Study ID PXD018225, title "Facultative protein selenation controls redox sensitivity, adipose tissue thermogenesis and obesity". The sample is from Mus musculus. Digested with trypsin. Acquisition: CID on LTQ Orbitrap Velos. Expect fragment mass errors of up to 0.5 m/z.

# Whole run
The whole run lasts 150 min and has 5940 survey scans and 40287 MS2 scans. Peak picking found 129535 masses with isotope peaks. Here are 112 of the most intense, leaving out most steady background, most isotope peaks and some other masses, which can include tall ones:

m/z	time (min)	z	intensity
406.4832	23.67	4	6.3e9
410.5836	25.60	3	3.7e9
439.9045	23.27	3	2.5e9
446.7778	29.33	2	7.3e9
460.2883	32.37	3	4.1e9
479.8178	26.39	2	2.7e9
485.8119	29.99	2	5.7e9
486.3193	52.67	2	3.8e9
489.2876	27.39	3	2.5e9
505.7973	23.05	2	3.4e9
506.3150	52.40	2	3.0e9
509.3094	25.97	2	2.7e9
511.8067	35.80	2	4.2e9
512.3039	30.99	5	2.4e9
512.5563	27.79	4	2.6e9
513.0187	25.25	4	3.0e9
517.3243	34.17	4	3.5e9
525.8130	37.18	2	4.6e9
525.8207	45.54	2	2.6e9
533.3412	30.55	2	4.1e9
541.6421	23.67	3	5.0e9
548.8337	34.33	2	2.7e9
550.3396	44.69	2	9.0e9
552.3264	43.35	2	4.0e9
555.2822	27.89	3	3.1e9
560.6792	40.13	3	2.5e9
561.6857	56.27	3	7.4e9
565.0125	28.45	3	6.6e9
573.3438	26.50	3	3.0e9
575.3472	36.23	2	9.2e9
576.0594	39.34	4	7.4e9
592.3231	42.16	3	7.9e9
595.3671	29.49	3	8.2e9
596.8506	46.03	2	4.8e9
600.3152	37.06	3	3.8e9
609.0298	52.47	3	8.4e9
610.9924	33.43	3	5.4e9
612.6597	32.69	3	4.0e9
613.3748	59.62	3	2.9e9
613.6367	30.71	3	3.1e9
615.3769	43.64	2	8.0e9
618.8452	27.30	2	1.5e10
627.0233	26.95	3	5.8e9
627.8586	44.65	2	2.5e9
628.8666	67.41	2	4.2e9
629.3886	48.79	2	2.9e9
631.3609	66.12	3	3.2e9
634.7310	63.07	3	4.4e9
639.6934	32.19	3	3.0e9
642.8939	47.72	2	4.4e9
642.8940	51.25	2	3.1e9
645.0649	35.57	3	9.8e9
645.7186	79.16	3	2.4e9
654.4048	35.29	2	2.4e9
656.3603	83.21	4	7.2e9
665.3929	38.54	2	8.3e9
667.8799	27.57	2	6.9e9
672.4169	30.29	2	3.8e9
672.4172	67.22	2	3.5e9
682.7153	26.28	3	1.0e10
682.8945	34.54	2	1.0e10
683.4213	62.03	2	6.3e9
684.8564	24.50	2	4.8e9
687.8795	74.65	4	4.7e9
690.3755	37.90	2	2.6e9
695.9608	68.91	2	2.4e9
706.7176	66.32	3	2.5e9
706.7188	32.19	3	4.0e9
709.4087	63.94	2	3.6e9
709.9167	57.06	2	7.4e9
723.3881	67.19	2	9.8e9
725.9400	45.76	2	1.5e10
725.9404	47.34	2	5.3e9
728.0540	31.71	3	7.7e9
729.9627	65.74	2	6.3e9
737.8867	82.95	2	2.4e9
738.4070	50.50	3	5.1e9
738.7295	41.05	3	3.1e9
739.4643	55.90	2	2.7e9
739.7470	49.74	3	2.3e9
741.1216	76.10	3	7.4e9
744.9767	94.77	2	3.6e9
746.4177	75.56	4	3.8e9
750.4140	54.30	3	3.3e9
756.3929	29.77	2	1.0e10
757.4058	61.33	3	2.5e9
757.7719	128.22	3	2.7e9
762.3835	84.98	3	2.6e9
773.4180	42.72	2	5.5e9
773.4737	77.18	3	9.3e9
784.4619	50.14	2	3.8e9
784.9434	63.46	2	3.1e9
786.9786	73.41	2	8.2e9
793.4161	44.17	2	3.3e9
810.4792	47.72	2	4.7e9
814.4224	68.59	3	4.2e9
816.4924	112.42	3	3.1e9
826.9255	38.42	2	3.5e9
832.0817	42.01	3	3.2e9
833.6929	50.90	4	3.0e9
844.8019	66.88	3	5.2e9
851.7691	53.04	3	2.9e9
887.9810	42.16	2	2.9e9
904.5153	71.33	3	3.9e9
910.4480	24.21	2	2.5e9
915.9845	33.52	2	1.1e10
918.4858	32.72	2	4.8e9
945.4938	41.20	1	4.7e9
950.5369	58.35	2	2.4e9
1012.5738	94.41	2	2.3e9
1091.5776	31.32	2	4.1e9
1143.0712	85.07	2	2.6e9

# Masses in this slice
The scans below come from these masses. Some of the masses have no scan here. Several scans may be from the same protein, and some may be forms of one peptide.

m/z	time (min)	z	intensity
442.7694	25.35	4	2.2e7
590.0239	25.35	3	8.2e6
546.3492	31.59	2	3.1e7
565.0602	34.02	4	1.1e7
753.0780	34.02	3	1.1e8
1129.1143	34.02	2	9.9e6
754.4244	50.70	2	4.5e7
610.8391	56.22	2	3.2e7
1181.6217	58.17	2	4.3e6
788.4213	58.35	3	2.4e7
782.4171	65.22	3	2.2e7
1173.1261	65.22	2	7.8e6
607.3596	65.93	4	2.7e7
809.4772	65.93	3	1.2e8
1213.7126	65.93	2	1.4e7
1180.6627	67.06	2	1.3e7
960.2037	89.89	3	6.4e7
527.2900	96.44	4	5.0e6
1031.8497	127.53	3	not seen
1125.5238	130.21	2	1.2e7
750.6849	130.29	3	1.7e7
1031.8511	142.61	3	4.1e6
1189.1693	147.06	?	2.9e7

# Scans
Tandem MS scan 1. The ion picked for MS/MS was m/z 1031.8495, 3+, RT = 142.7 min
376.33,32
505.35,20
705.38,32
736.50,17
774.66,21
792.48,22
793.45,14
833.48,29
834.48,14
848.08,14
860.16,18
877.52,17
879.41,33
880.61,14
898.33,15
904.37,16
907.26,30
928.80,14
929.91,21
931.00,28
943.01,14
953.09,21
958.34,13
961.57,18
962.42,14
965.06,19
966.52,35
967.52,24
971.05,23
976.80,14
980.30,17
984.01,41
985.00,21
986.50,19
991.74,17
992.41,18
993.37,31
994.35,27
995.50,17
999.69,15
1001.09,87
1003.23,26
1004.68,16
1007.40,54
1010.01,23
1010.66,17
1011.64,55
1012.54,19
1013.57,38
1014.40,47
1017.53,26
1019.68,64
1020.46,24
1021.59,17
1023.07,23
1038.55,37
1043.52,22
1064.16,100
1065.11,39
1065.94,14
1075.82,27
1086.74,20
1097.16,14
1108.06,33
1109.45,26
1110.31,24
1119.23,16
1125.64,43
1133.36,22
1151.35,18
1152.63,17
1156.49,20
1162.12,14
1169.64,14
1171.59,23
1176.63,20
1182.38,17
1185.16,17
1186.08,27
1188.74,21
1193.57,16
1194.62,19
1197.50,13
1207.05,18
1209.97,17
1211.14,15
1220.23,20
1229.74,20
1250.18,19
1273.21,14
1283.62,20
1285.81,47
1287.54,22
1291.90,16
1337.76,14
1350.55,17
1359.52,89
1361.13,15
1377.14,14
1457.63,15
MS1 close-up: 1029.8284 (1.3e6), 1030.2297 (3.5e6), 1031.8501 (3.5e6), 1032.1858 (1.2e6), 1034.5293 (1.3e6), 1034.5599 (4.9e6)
Peak assignments:
m/z 376.33: y1
m/z 505.35: y2
m/z 705.38: y4
m/z 792.48: y5
m/z 879.41: y6
m/z 966.52: y7
m/z 1038.55: y17++
m/z 833.48: b4
m/z 904.37: b5
m/z 1017.53: b6
m/z 993.37: b14++
m/z 1064.16: b16++
m/z 1194.62: b19++
m/z 1359.52: b22++
m/z 984.01: b14-H2O++
m/z 1019.68: b15-H2O++
m/z 1285.81: b21-H2O++
m/z 907.26: b12++ or y15++
m/z 793.45: y5 M+1
m/z 834.48: b4 M+1
m/z 967.52: y7 M+1
Rank 1: [+229.1629]-LC[+125.0477]YVALDFEQEM[+15.9949]ATAASSSSLEK[+229.1629] as its M+1 isotope
How sure: more likely than not, 65%
Competing matches: [+229.1629]-LC[+125.0477]YVALDFEQ[+0.9840]EM[+15.9949]ATAASSSSLEK[+229.1629] - less likely, 35%
A deamidated peptide is hard to tell from a heavier isotope of the unmodified one.
Source protein: Actin, cytoplasmic 1 (Actb, P60710) (or a close relative)

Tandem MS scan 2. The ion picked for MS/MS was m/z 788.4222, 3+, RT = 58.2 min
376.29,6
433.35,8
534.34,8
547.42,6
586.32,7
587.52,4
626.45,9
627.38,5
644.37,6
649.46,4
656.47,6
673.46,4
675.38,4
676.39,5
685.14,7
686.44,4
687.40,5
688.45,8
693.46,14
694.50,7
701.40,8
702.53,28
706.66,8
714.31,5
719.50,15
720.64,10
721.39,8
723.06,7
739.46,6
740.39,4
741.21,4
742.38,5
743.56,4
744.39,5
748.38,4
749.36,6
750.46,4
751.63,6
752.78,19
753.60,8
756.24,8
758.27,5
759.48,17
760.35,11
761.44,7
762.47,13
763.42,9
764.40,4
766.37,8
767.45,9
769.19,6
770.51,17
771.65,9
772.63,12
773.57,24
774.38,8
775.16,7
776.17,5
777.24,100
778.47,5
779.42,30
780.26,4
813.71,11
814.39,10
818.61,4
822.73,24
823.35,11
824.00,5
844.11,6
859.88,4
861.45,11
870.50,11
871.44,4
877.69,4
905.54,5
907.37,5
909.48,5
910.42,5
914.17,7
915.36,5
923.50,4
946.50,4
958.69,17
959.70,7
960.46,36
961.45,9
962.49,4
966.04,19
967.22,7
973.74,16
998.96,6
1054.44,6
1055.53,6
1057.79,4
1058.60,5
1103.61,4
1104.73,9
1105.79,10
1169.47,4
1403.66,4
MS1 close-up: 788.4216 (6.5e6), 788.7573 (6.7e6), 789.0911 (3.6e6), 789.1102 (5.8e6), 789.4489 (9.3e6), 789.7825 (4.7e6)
Peak assignments:
m/z 376.29: y1
m/z 433.35: y2
m/z 534.34: y3
m/z 719.50: y5
m/z 818.61: y6
m/z 946.50: y7
m/z 1403.66: y11
m/z 702.53: y11++
m/z 714.31: b6
m/z 861.45: b7
m/z 960.46: b8
m/z 773.57: b13++
m/z 822.73: b14++
m/z 966.04: b17++
m/z 701.40: y5-H2O
m/z 693.46: y11-H2O++
m/z 961.45: b8 M+1
Rank 1: [+229.1629]-AAVDAGFVPNDMQVGQTGK[+229.1629]
How sure: highly likely, 90%
Source protein: Electron transfer flavoprotein subunit alpha, mitochondrial (Etfa, Q99LC5)

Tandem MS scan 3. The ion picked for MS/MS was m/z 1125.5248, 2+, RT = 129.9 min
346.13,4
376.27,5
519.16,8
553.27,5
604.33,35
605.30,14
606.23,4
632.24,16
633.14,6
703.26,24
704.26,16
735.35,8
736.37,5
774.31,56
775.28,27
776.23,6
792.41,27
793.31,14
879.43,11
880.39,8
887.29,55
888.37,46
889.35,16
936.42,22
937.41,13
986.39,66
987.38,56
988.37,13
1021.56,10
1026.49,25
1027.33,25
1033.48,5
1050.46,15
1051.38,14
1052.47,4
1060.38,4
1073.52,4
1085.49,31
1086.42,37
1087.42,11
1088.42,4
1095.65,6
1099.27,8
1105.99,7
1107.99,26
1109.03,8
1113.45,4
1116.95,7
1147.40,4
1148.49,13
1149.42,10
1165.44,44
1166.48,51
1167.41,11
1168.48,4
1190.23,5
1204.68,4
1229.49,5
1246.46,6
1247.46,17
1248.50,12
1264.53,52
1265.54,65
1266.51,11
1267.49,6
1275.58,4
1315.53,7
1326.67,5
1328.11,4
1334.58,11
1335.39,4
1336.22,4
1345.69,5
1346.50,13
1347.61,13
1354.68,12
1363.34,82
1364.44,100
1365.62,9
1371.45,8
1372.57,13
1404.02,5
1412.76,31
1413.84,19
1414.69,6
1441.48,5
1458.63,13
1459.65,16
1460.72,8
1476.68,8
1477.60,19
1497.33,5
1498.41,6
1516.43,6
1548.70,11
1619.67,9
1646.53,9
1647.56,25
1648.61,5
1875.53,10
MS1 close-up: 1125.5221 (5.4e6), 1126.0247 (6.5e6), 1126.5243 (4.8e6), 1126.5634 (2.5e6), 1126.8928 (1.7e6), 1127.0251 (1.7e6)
Peak assignments:
m/z 376.27: y1
m/z 604.33: y2
m/z 735.35: y3
m/z 792.41: y4
m/z 879.43: y5
m/z 936.42: y6
m/z 1050.46: y7
m/z 1165.44: y8
m/z 1264.53: y9
m/z 1476.68: y11
m/z 519.16: b4
m/z 632.24: b5
m/z 703.26: b6
m/z 774.31: b7
m/z 887.29: b8
m/z 986.39: b9
m/z 1085.49: b10
m/z 1371.45: b13
m/z 1458.63: b14
m/z 1033.48: y7-NH3
m/z 1147.40: y8-H2O
m/z 1148.49: y8-NH3
m/z 1246.46: y9-H2O
m/z 1247.46: y9-NH3
m/z 1345.69: y10-H2O
m/z 1459.65: y11-NH3
m/z 605.30: y2 M+1
m/z 633.14: b5 M+1
m/z 736.37: y3 M+1
m/z 775.28: b7 M+1
m/z 793.31: y4 M+1
m/z 880.39: y5 M+1
m/z 937.41: y6 M+1
m/z 1149.42: y8-NH3 M+1
m/z 1248.50: y9-NH3 M+1
m/z 1460.72: y11-NH3 M+1
Rank 1: [+42.0106]-MDDDIAALVVDNGSGMC[+125.0477]K[+229.1629]
How sure: almost certain, 99%
Source protein: Actin, cytoplasmic 1 (Actb, P60710)

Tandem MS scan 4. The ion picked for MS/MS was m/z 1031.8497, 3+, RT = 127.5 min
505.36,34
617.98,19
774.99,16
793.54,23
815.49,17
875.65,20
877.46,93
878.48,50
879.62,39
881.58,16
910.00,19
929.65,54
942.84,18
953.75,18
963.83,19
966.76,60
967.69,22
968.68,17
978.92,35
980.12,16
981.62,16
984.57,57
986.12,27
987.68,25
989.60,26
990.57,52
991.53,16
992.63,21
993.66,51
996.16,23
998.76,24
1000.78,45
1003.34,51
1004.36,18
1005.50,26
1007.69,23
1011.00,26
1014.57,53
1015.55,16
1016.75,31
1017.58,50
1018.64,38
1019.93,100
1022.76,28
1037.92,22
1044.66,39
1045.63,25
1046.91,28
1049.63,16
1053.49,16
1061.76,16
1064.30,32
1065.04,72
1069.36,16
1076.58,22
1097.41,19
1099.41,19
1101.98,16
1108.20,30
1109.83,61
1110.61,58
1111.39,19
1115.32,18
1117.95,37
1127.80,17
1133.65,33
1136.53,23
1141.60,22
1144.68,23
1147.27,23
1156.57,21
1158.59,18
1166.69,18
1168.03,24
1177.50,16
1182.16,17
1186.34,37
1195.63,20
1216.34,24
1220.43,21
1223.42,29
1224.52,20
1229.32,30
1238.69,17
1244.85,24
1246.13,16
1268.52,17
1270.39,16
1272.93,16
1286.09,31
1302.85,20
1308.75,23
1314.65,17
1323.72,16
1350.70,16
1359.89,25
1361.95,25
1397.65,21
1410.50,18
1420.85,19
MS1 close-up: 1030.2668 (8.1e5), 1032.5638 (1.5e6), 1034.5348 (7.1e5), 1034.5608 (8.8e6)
Peak assignments:
m/z 505.36: y2
m/z 966.76: y7
m/z 1017.58: b6
m/z 942.84: b13++
m/z 1064.30: b16++
m/z 815.49: b4-H2O
m/z 967.69: y7 M+1
m/z 1018.64: b6 M+1
Rank 1: [+229.1629]-LC[+125.0477]YVALDFEQEM[+15.9949]ATAASSSSLEK[+229.1629] as its M+1 isotope
How sure: less likely, 25%
Competing matches: [+229.1629]-LC[+125.0477]YVALDFEQ[+0.9840]EM[+15.9949]ATAASSSSLEK[+229.1629] - less likely, 5%
A deamidated peptide is hard to tell from a heavier isotope of the unmodified one.
Source protein: Actin, cytoplasmic 1 (Actb, P60710) (or a close relative), if the peptide is right

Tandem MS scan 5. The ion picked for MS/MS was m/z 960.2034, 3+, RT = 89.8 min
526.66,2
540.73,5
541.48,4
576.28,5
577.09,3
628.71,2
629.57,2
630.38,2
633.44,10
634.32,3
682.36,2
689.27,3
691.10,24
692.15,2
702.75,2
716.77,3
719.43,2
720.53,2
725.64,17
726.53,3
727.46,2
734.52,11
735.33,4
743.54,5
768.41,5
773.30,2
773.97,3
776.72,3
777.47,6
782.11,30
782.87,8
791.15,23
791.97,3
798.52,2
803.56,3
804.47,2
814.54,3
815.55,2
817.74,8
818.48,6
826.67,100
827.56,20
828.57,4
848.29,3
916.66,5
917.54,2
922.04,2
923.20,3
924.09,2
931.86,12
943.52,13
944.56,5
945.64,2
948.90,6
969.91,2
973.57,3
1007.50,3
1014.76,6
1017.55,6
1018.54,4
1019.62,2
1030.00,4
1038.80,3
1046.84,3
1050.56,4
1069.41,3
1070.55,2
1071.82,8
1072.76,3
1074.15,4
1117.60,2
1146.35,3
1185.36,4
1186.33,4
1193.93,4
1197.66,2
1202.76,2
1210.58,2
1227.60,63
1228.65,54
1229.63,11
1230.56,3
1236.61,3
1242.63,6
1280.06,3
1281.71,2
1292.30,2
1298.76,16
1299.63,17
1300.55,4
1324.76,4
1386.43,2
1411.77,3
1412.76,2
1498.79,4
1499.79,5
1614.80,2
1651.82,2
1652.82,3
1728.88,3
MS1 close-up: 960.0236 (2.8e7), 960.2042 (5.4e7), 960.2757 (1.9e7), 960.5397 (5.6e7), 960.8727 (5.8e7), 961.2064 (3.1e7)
Peak assignments:
m/z 1017.55: y10
m/z 1227.60: y12
m/z 1298.76: y13
m/z 1411.77: y14
m/z 1498.79: y15
m/z 743.54: b5
m/z 814.54: b6
m/z 943.52: b7
m/z 633.44: b10++
m/z 691.10: b11++
m/z 734.52: b12++
m/z 791.15: b13++
m/z 1651.82: b14
m/z 826.67: b14++
m/z 931.86: b16++
m/z 1038.80: b18++
m/z 1202.76: b21++
m/z 782.11: b13-H2O++
m/z 817.74: b14-H2O++
m/z 725.64: b5-H2O or b12-H2O++
m/z 944.56: b7 M+1
m/z 1018.54: y10 M+1
m/z 1228.65: y12 M+1
m/z 1412.76: y14 M+1
m/z 1499.79: y15 M+1
Rank 1: [+229.1629]-STLVIAEHANDSLAPITLNTITAAGR
How sure: almost certain, 99%
Source protein: Electron transfer flavoprotein subunit alpha, mitochondrial (Etfa, Q99LC5)

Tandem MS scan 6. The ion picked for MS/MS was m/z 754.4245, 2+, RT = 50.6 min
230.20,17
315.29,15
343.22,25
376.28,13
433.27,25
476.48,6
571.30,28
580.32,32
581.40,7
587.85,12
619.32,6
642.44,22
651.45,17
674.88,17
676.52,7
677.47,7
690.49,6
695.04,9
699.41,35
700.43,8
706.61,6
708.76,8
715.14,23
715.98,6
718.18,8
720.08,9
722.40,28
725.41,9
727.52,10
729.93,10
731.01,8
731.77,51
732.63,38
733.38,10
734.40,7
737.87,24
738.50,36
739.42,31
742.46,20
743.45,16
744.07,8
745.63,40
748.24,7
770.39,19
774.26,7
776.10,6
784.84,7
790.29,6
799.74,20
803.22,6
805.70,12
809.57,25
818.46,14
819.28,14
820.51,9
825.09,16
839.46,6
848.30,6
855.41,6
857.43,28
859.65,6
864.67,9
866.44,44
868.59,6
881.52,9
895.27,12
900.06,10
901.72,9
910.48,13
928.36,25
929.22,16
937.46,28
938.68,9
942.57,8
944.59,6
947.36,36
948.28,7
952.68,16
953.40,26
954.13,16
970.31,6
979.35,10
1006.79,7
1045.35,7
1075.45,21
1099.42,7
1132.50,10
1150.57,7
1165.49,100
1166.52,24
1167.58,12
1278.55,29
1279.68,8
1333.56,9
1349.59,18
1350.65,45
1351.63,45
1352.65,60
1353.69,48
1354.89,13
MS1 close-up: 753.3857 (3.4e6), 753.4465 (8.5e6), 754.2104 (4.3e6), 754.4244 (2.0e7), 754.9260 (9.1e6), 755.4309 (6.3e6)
Peak assignments:
m/z 376.28: y1
m/z 433.27: y2
m/z 580.32: y3
m/z 651.45: y4
m/z 738.50: y5
m/z 809.57: y6
m/z 866.44: y7
m/z 937.46: y8
m/z 1165.49: y9
m/z 343.22: b1
m/z 571.30: b2
m/z 642.44: b3
m/z 699.41: b4
m/z 770.39: b5
m/z 857.43: b6
m/z 928.36: b7
m/z 1075.45: b8
m/z 1132.50: b9
m/z 839.46: b6-H2O
m/z 910.48: b7-H2O
m/z 315.29: a1
m/z 745.63: p-H2O++
m/z 581.40: y3 M+1
m/z 700.43: b4 M+1
m/z 929.22: b7 M+1
m/z 1166.52: y9 M+1
Rank 1: [+229.1629]-IC[+125.0477]AGASAFGK[+229.1629]
How sure: almost certain, 99%
Source protein: Electron transfer flavoprotein subunit alpha, mitochondrial (Etfa, Q99LC5)

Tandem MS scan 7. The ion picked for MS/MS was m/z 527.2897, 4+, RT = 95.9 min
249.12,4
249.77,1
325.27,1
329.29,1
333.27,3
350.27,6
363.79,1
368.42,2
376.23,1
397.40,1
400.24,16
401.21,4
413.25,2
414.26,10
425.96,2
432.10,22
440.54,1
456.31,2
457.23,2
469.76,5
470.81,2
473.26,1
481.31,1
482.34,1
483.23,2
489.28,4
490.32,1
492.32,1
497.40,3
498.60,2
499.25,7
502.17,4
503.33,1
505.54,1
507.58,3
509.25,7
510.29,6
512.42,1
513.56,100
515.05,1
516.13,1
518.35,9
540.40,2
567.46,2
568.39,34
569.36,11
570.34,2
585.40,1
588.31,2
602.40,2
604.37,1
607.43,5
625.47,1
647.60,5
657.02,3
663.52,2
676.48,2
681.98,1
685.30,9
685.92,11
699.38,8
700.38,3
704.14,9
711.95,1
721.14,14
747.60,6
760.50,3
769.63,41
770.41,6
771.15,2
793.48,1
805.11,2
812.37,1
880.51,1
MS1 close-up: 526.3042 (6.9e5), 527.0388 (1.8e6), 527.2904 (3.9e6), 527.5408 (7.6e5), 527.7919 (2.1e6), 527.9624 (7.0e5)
Peak assignments:
m/z 432.10: y4
m/z 769.63: y12++
m/z 513.56: y12+++
m/z 400.24: b2
m/z 497.40: b3
m/z 568.39: b4
m/z 721.14: b10++
m/z 414.26: y4-H2O
m/z 401.21: b2 M+1
m/z 569.36: b4 M+1
Rank 1: [+229.1629]-AVPAAK[+229.1629]DEAESM[+15.9949]SGLR
How sure: about even, 50%
Source protein: Myosin phosphatase Rho-interacting protein (Mprip, Q5SWZ5), if the peptide is right

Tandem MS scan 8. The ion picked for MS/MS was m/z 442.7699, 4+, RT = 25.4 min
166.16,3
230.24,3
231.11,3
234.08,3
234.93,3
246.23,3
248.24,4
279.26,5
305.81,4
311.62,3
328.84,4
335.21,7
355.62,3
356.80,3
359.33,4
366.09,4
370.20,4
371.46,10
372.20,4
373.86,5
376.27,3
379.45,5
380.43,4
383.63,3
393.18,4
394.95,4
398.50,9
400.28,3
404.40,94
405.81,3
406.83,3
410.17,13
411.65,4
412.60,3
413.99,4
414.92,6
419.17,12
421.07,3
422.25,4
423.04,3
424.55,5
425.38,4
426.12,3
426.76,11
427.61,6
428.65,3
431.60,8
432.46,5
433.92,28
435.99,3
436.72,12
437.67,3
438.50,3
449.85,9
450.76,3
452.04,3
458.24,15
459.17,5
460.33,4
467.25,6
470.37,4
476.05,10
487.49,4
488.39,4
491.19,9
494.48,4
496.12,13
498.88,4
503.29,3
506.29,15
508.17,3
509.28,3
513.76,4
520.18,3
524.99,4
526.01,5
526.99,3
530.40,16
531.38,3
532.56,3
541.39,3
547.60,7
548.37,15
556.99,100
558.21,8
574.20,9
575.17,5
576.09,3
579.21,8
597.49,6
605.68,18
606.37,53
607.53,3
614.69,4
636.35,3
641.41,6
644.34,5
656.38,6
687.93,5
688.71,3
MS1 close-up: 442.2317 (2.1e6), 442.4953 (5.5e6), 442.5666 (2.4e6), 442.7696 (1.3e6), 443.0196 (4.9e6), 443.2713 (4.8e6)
Peak assignments:
m/z 449.85: y5++
m/z 506.29: y6++
m/z 556.99: y7++
m/z 606.37: y8++
m/z 458.24: b2
m/z 426.76: b6-H2O++
m/z 459.17: b2 M+1
Rank 1: [+229.1629]-DIVVTINDHK[+229.1629]R
How sure: almost certain, 99%
Source protein: Receptor-type tyrosine-protein phosphatase C (Ptprc, P06800)

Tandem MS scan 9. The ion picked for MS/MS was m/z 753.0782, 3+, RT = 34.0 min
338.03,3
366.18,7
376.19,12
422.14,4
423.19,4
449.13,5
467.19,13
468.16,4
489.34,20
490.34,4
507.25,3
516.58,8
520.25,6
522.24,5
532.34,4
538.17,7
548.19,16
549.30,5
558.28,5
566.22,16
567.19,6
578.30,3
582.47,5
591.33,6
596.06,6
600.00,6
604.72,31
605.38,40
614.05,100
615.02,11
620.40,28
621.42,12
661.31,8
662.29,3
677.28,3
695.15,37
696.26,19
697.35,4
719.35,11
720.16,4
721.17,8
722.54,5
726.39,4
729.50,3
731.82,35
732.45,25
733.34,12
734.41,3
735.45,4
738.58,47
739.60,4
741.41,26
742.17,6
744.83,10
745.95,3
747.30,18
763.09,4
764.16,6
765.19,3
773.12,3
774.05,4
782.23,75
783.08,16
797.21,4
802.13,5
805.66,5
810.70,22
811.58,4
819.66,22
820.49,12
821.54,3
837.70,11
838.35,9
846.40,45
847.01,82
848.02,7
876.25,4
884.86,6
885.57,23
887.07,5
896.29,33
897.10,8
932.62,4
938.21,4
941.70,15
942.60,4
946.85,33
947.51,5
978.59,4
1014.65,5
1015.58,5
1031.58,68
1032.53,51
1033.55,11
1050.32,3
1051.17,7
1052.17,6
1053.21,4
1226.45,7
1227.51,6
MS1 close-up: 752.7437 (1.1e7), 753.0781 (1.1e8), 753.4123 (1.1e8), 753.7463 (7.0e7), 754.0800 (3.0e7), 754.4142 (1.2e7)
Peak assignments:
m/z 376.19: y1
m/z 489.34: y2
m/z 620.40: y3
m/z 820.49: y5
m/z 1031.58: y7
m/z 516.58: y7++
m/z 695.15: y8++
m/z 738.58: y9++
m/z 846.40: y11++
m/z 896.29: y12++
m/z 946.85: y13++
m/z 366.18: b2
m/z 467.19: b3
m/z 566.22: b4
m/z 614.05: b8++
m/z 719.35: b10++
m/z 819.66: b12++
m/z 884.86: b13++
m/z 941.70: b14++
m/z 837.70: y11-H2O++
m/z 449.13: b3-H2O
m/z 548.19: b4-H2O
m/z 782.23: b6 or y10++
m/z 747.30: p-H2O+++
m/z 468.16: b3 M+1
m/z 490.34: y2 M+1
m/z 549.30: b4-H2O M+1
m/z 567.19: b4 M+1
m/z 621.42: y3 M+1
m/z 821.54: y5 M+1
m/z 1032.53: y7 M+1
Rank 1: C[+125.0477]HTVESSK[+229.1629]PNSLMLK[+229.1629]
How sure: almost certain, 99%
Source protein: Motile sperm domain-containing protein 2 (Mospd2, Q9CWP6)

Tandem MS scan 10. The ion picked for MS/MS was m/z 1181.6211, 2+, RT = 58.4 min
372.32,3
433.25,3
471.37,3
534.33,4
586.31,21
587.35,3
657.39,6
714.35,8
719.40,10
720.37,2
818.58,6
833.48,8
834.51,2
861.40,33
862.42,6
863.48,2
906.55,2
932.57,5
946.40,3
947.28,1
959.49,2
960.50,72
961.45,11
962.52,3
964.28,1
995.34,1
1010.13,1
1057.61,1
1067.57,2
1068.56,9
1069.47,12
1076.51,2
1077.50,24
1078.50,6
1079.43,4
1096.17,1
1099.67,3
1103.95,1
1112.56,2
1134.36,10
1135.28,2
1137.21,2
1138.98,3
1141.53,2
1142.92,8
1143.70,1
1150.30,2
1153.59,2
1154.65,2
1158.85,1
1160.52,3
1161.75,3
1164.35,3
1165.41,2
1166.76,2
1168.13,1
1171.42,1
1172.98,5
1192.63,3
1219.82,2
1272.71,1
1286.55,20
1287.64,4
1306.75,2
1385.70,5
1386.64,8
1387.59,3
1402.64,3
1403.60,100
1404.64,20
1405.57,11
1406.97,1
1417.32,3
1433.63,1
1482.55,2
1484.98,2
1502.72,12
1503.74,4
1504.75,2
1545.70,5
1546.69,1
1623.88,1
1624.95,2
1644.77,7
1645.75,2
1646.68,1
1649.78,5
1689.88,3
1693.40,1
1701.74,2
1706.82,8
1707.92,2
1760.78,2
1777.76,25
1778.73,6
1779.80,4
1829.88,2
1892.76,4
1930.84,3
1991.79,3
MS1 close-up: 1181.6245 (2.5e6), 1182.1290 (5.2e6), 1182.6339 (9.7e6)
Against scan 2, this peptide measures about 1.02 Da lighter. Shared peaks include that scan's b6, b7, b8, y2, y3, y5 and y6.
Peak assignments:
m/z 433.25: y2
m/z 534.33: y3
m/z 719.40: y5
m/z 818.58: y6
m/z 1076.51: y8
m/z 1402.64: y11
m/z 946.40: y16++
m/z 372.32: b2
m/z 471.37: b3
m/z 586.31: b4
m/z 657.39: b5
m/z 714.35: b6
m/z 861.40: b7
m/z 960.50: b8
m/z 1286.55: b11
m/z 1433.63: b12
m/z 1385.70: y11-NH3
m/z 1153.59: b10-H2O
m/z 1154.65: b10-NH3
m/z 833.48: a7
m/z 932.57: a8
m/z 587.35: b4 M+1
m/z 720.37: y5 M+1
m/z 862.42: b7 M+1
m/z 961.45: b8 M+1
Rank 1: [+229.1629]-AAVDAGFVPNDM[+15.9949]Q[-17.0265]VGQTGK[+229.1629]
How sure: highly likely, 85%
Source protein: Electron transfer flavoprotein subunit alpha, mitochondrial (Etfa, Q99LC5)

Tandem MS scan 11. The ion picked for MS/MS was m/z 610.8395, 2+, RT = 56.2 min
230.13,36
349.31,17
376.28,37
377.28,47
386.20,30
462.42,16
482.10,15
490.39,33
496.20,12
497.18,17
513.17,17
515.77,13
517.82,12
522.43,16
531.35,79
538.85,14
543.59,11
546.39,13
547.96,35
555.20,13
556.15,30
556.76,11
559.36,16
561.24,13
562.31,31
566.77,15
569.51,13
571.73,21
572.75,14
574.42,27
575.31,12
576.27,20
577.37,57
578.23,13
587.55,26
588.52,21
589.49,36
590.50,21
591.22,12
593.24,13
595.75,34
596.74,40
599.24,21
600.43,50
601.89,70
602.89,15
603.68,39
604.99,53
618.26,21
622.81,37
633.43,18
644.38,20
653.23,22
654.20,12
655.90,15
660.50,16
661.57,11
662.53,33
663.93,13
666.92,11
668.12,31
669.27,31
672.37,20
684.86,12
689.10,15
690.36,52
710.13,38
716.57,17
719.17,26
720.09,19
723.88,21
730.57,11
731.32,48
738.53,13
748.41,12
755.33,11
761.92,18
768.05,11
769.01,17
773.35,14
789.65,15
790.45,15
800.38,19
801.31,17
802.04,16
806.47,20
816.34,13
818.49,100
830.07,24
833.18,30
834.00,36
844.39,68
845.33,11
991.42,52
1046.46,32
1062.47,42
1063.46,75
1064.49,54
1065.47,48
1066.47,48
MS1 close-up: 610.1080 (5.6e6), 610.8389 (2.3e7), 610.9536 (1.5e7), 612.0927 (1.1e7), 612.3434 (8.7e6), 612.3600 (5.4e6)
Peak assignments:
m/z 531.35: y3
m/z 644.38: y4
m/z 731.32: y5
m/z 844.39: y6
m/z 377.28: b1
m/z 490.39: b2
m/z 577.37: b3
m/z 690.36: b4
m/z 818.49: b5
m/z 1046.46: b6
m/z 513.17: y3-H2O
m/z 559.36: b3-H2O
m/z 349.31: a1
m/z 462.42: a2
m/z 601.89: p-H2O++
m/z 578.23: b3 M+1
m/z 845.33: y6 M+1
Rank 1: [+229.1629]-FLSIQC[+125.0477]R
How sure: almost certain, 98%
Source protein: 3'-5' exoribonuclease 1 (Eri1, Q7TMF2)

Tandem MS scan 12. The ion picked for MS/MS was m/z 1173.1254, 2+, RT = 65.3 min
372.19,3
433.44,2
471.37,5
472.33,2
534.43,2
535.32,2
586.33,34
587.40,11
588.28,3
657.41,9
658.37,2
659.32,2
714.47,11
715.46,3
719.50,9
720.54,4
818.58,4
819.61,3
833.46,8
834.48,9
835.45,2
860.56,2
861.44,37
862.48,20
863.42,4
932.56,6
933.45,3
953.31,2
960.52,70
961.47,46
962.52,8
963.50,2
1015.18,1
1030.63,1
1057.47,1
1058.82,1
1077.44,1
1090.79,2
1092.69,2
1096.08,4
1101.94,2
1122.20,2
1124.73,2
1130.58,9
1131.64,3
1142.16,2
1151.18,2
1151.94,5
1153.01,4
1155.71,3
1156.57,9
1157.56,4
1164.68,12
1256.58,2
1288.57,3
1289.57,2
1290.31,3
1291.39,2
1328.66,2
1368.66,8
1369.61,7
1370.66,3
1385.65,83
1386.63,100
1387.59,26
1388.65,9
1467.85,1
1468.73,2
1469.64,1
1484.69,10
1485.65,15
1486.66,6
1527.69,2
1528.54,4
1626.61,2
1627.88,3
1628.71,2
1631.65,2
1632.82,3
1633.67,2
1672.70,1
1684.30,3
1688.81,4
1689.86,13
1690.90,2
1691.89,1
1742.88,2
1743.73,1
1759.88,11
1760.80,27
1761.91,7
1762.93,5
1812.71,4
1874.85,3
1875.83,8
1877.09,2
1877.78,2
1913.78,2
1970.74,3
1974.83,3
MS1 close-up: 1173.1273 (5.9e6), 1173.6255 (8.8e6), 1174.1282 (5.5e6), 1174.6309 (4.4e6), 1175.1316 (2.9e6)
Against scan 2, the neutral mass is about 18.01 Da lighter. The peaks in common include scan 2's b6, b7, b8, y5 and y6. Moved by the same mass: that scan's y11 to 1385.65.
Peak assignments:
m/z 719.50: y5
m/z 818.58: y6
m/z 1288.57: y10
m/z 1385.65: y11
m/z 1484.69: y12
m/z 1688.81: y14
m/z 1759.88: y15
m/z 1874.85: y16
m/z 372.19: b2
m/z 471.37: b3
m/z 586.33: b4
m/z 657.41: b5
m/z 714.47: b6
m/z 861.44: b7
m/z 960.52: b8
m/z 1527.69: b13
m/z 1156.57: y9-H2O
m/z 1368.66: y11-NH3
m/z 833.46: a7
m/z 932.56: a8
m/z 472.33: b3 M+1
m/z 587.40: b4 M+1
m/z 658.37: b5 M+1
m/z 715.46: b6 M+1
m/z 720.54: y5 M+1
m/z 862.48: b7 M+1
m/z 961.47: b8 M+1
m/z 1289.57: y10 M+1
m/z 1369.61: y11-NH3 M+1
Rank 1: [+229.1629]-AAVDAGFVPND[-18.0106]MQVGQTGK[+229.1629]
How sure: highly likely, 90%
Source protein: Electron transfer flavoprotein subunit alpha, mitochondrial (Etfa, Q99LC5)

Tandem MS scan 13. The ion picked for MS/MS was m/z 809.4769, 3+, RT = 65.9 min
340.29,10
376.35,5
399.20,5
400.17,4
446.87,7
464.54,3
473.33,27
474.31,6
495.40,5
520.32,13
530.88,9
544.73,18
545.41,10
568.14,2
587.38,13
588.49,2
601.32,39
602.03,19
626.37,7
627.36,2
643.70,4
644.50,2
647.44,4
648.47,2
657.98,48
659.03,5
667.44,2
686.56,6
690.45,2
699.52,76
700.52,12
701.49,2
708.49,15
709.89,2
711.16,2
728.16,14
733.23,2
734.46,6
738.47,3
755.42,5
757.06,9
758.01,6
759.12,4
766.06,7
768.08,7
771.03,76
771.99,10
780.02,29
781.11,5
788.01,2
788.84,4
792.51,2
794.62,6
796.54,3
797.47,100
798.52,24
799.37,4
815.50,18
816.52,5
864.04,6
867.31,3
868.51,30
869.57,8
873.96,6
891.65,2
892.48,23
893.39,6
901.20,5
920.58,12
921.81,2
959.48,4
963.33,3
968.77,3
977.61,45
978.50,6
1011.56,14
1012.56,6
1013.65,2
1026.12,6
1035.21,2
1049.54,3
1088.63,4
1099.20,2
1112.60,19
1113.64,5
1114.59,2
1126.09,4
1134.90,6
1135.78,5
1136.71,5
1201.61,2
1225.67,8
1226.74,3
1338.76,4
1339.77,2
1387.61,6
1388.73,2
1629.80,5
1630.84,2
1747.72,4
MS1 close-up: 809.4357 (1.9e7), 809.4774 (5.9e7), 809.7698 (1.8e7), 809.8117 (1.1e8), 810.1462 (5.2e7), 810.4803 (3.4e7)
Peak assignments:
m/z 376.35: y1
m/z 473.33: y2
m/z 587.38: y3
m/z 797.47: y5
m/z 399.20: y5++
m/z 868.51: y6
m/z 1011.56: y7
m/z 1112.60: y8
m/z 1225.67: y9
m/z 1338.76: y10
m/z 768.08: y12++
m/z 901.20: y14++
m/z 1049.54: y17++
m/z 626.37: b4
m/z 755.42: b5
m/z 892.48: b6
m/z 446.87: b6++
m/z 495.40: b7++
m/z 1088.63: b8
m/z 544.73: b8++
m/z 1201.61: b9
m/z 657.98: b10++
m/z 708.49: b11++
m/z 780.02: b12++
m/z 1629.80: b13
m/z 815.50: b13++
m/z 864.04: b14++
m/z 920.58: b15++
m/z 977.61: b16++
m/z 1026.12: b17++
m/z 699.52: b11-H2O++
m/z 771.03: b12-H2O++
m/z 601.32: b9++ or y14+++
m/z 474.31: y2 M+1
m/z 588.49: y3 M+1
m/z 627.36: b4 M+1
m/z 798.52: y5 M+1
m/z 869.57: y6 M+1
m/z 893.39: b6 M+1
m/z 1012.56: y7 M+1
m/z 1113.64: y8 M+1
m/z 1226.74: y9 M+1
m/z 1339.77: y10 M+1
m/z 1630.84: b13 M+1
Rank 1: [+229.1629]-VAPEEHPVLLTE[+14.0157]APLNPK[+229.1629]
How sure: highly likely, 90%
Source protein: Actin, cytoplasmic 1 (Actb, P60710) (or a close relative)

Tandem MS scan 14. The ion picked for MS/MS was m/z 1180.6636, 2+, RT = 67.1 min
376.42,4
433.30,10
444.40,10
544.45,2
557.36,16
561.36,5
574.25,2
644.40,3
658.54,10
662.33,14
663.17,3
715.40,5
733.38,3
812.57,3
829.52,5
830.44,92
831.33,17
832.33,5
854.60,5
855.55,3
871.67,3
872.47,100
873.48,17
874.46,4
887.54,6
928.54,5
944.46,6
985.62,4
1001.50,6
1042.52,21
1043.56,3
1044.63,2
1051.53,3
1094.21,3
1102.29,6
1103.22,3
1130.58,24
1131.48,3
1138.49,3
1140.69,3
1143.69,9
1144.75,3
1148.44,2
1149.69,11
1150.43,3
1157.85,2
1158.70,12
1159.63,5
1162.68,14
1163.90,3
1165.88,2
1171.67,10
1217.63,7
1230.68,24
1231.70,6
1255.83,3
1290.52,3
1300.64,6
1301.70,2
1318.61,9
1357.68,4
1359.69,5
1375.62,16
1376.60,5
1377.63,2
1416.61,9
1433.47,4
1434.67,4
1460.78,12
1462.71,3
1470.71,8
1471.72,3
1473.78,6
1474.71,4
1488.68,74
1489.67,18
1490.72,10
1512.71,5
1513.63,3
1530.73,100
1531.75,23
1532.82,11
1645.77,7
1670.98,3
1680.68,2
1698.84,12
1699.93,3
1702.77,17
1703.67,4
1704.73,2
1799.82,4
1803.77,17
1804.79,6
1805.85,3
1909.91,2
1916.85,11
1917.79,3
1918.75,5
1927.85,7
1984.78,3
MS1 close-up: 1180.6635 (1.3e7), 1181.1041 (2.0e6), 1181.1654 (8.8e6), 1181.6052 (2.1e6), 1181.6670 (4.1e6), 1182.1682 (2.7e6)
Peak assignments:
m/z 433.30: y2
m/z 561.36: y3
m/z 662.33: y4
m/z 872.47: y6
m/z 985.62: y7
m/z 1042.52: y8
m/z 1143.69: y9
m/z 1230.68: y10
m/z 1359.69: y11
m/z 1416.61: y12
m/z 1473.78: y13
m/z 1530.73: y14
m/z 1645.77: y15
m/z 1702.77: y16
m/z 1803.77: y17
m/z 1916.85: y18
m/z 444.40: b2
m/z 557.36: b3
m/z 658.54: b4
m/z 715.40: b5
m/z 830.44: b6
m/z 887.54: b7
m/z 944.46: b8
m/z 1001.50: b9
m/z 1130.58: b10
m/z 1217.63: b11
m/z 1318.61: b12
m/z 1375.62: b13
m/z 1488.68: b14
m/z 1698.84: b16
m/z 1799.82: b17
m/z 1927.85: b18
m/z 644.40: y4-H2O
m/z 1512.71: y14-H2O
m/z 1300.64: b12-H2O
m/z 1357.68: b13-H2O
m/z 1470.71: b14-H2O
m/z 1909.91: b18-H2O
m/z 1460.78: a14
m/z 1171.67: p-H2O++
m/z 663.17: y4 M+1
m/z 831.33: b6 M+1
m/z 873.48: y6 M+1
m/z 1043.56: y8 M+1
m/z 1131.48: b10 M+1
m/z 1144.75: y9 M+1
m/z 1231.70: y10 M+1
m/z 1301.70: b12-H2O M+1
m/z 1376.60: b13 M+1
m/z 1471.72: b14-H2O M+1
m/z 1474.71: y13 M+1
m/z 1489.67: b14 M+1
m/z 1513.63: y14-H2O M+1
m/z 1531.75: y14 M+1
m/z 1699.93: b16 M+1
m/z 1703.67: y16 M+1
m/z 1804.79: y17 M+1
m/z 1917.79: y18 M+1
Rank 1: [+229.1629]-TLLTGDGGGESTGLPLTQGK[+229.1629]
How sure: almost certain, 99%
Source protein: Myosin phosphatase Rho-interacting protein (Mprip, Q5SWZ5)

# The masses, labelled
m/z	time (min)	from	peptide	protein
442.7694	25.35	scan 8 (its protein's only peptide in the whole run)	[+229.1629]-DIVVTINDHK[+229.1629]R	Ptprc (rests on one peptide)
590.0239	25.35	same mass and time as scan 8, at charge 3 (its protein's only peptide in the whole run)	[+229.1629]-DIVVTINDHK[+229.1629]R	Ptprc (rests on one peptide)
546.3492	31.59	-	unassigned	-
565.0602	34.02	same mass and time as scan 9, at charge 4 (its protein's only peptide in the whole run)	C[+125.0477]HTVESSK[+229.1629]PNSLMLK[+229.1629]	Mospd2 (rests on one peptide)
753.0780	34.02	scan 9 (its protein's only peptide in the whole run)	C[+125.0477]HTVESSK[+229.1629]PNSLMLK[+229.1629]	Mospd2 (rests on one peptide)
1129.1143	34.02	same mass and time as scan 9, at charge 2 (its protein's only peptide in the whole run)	C[+125.0477]HTVESSK[+229.1629]PNSLMLK[+229.1629]	Mospd2 (rests on one peptide)
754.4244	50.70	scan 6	[+229.1629]-IC[+125.0477]AGASAFGK[+229.1629]	Etfa
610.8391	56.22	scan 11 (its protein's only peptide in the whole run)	[+229.1629]-FLSIQC[+125.0477]R	Eri1 (rests on one peptide)
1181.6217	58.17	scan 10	[+229.1629]-AAVDAGFVPNDM[+15.9949]Q[-17.0265]VGQTGK[+229.1629]	Etfa
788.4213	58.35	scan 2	[+229.1629]-AAVDAGFVPNDMQVGQTGK[+229.1629]	Etfa
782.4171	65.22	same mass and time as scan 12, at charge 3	[+229.1629]-AAVDAGFVPND[-18.0106]MQVGQTGK[+229.1629]	Etfa
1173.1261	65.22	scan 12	[+229.1629]-AAVDAGFVPND[-18.0106]MQVGQTGK[+229.1629]	Etfa
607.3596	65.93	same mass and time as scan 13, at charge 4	[+229.1629]-VAPEEHPVLLTE[+14.0157]APLNPK[+229.1629]	Actb (or a close relative)
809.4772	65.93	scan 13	[+229.1629]-VAPEEHPVLLTE[+14.0157]APLNPK[+229.1629]	Actb (or a close relative)
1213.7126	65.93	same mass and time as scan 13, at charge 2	[+229.1629]-VAPEEHPVLLTE[+14.0157]APLNPK[+229.1629]	Actb (or a close relative)
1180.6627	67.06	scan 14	[+229.1629]-TLLTGDGGGESTGLPLTQGK[+229.1629]	Mprip
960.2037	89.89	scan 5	[+229.1629]-STLVIAEHANDSLAPITLNTITAAGR	Etfa
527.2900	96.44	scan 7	[+229.1629]-AVPAAK[+229.1629]DEAESM[+15.9949]SGLR (only a guess)	Mprip, if the peptide is right
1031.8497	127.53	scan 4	[+229.1629]-LC[+125.0477]YVALDFEQEM[+15.9949]ATAASSSSLEK[+229.1629] as its M+1 isotope (only a guess)	Actb (or a close relative), if the peptide is right
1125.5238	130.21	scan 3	[+42.0106]-MDDDIAALVVDNGSGMC[+125.0477]K[+229.1629]	Actb
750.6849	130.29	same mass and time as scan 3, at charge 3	[+42.0106]-MDDDIAALVVDNGSGMC[+125.0477]K[+229.1629]	Actb
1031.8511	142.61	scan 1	[+229.1629]-LC[+125.0477]YVALDFEQEM[+15.9949]ATAASSSSLEK[+229.1629] as its M+1 isotope (uncertain)	Actb (or a close relative)
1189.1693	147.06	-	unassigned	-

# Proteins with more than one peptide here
- Scans 1, 3 and 13: 3 peptides of Actin, cytoplasmic 1 (Actb, P60710). These scans cover residues 1-18, 96-113 and 216-238 of its 375 residues. 2 of the peptides could also come from a close relative. Scan 4 may belong here too.
- Scans 2, 5, 6, 10 and 12: 3 peptides of Electron transfer flavoprotein subunit alpha, mitochondrial (Etfa, Q99LC5). These scans cover residues 21-46, 108-117 and 250-268 of its 333 residues.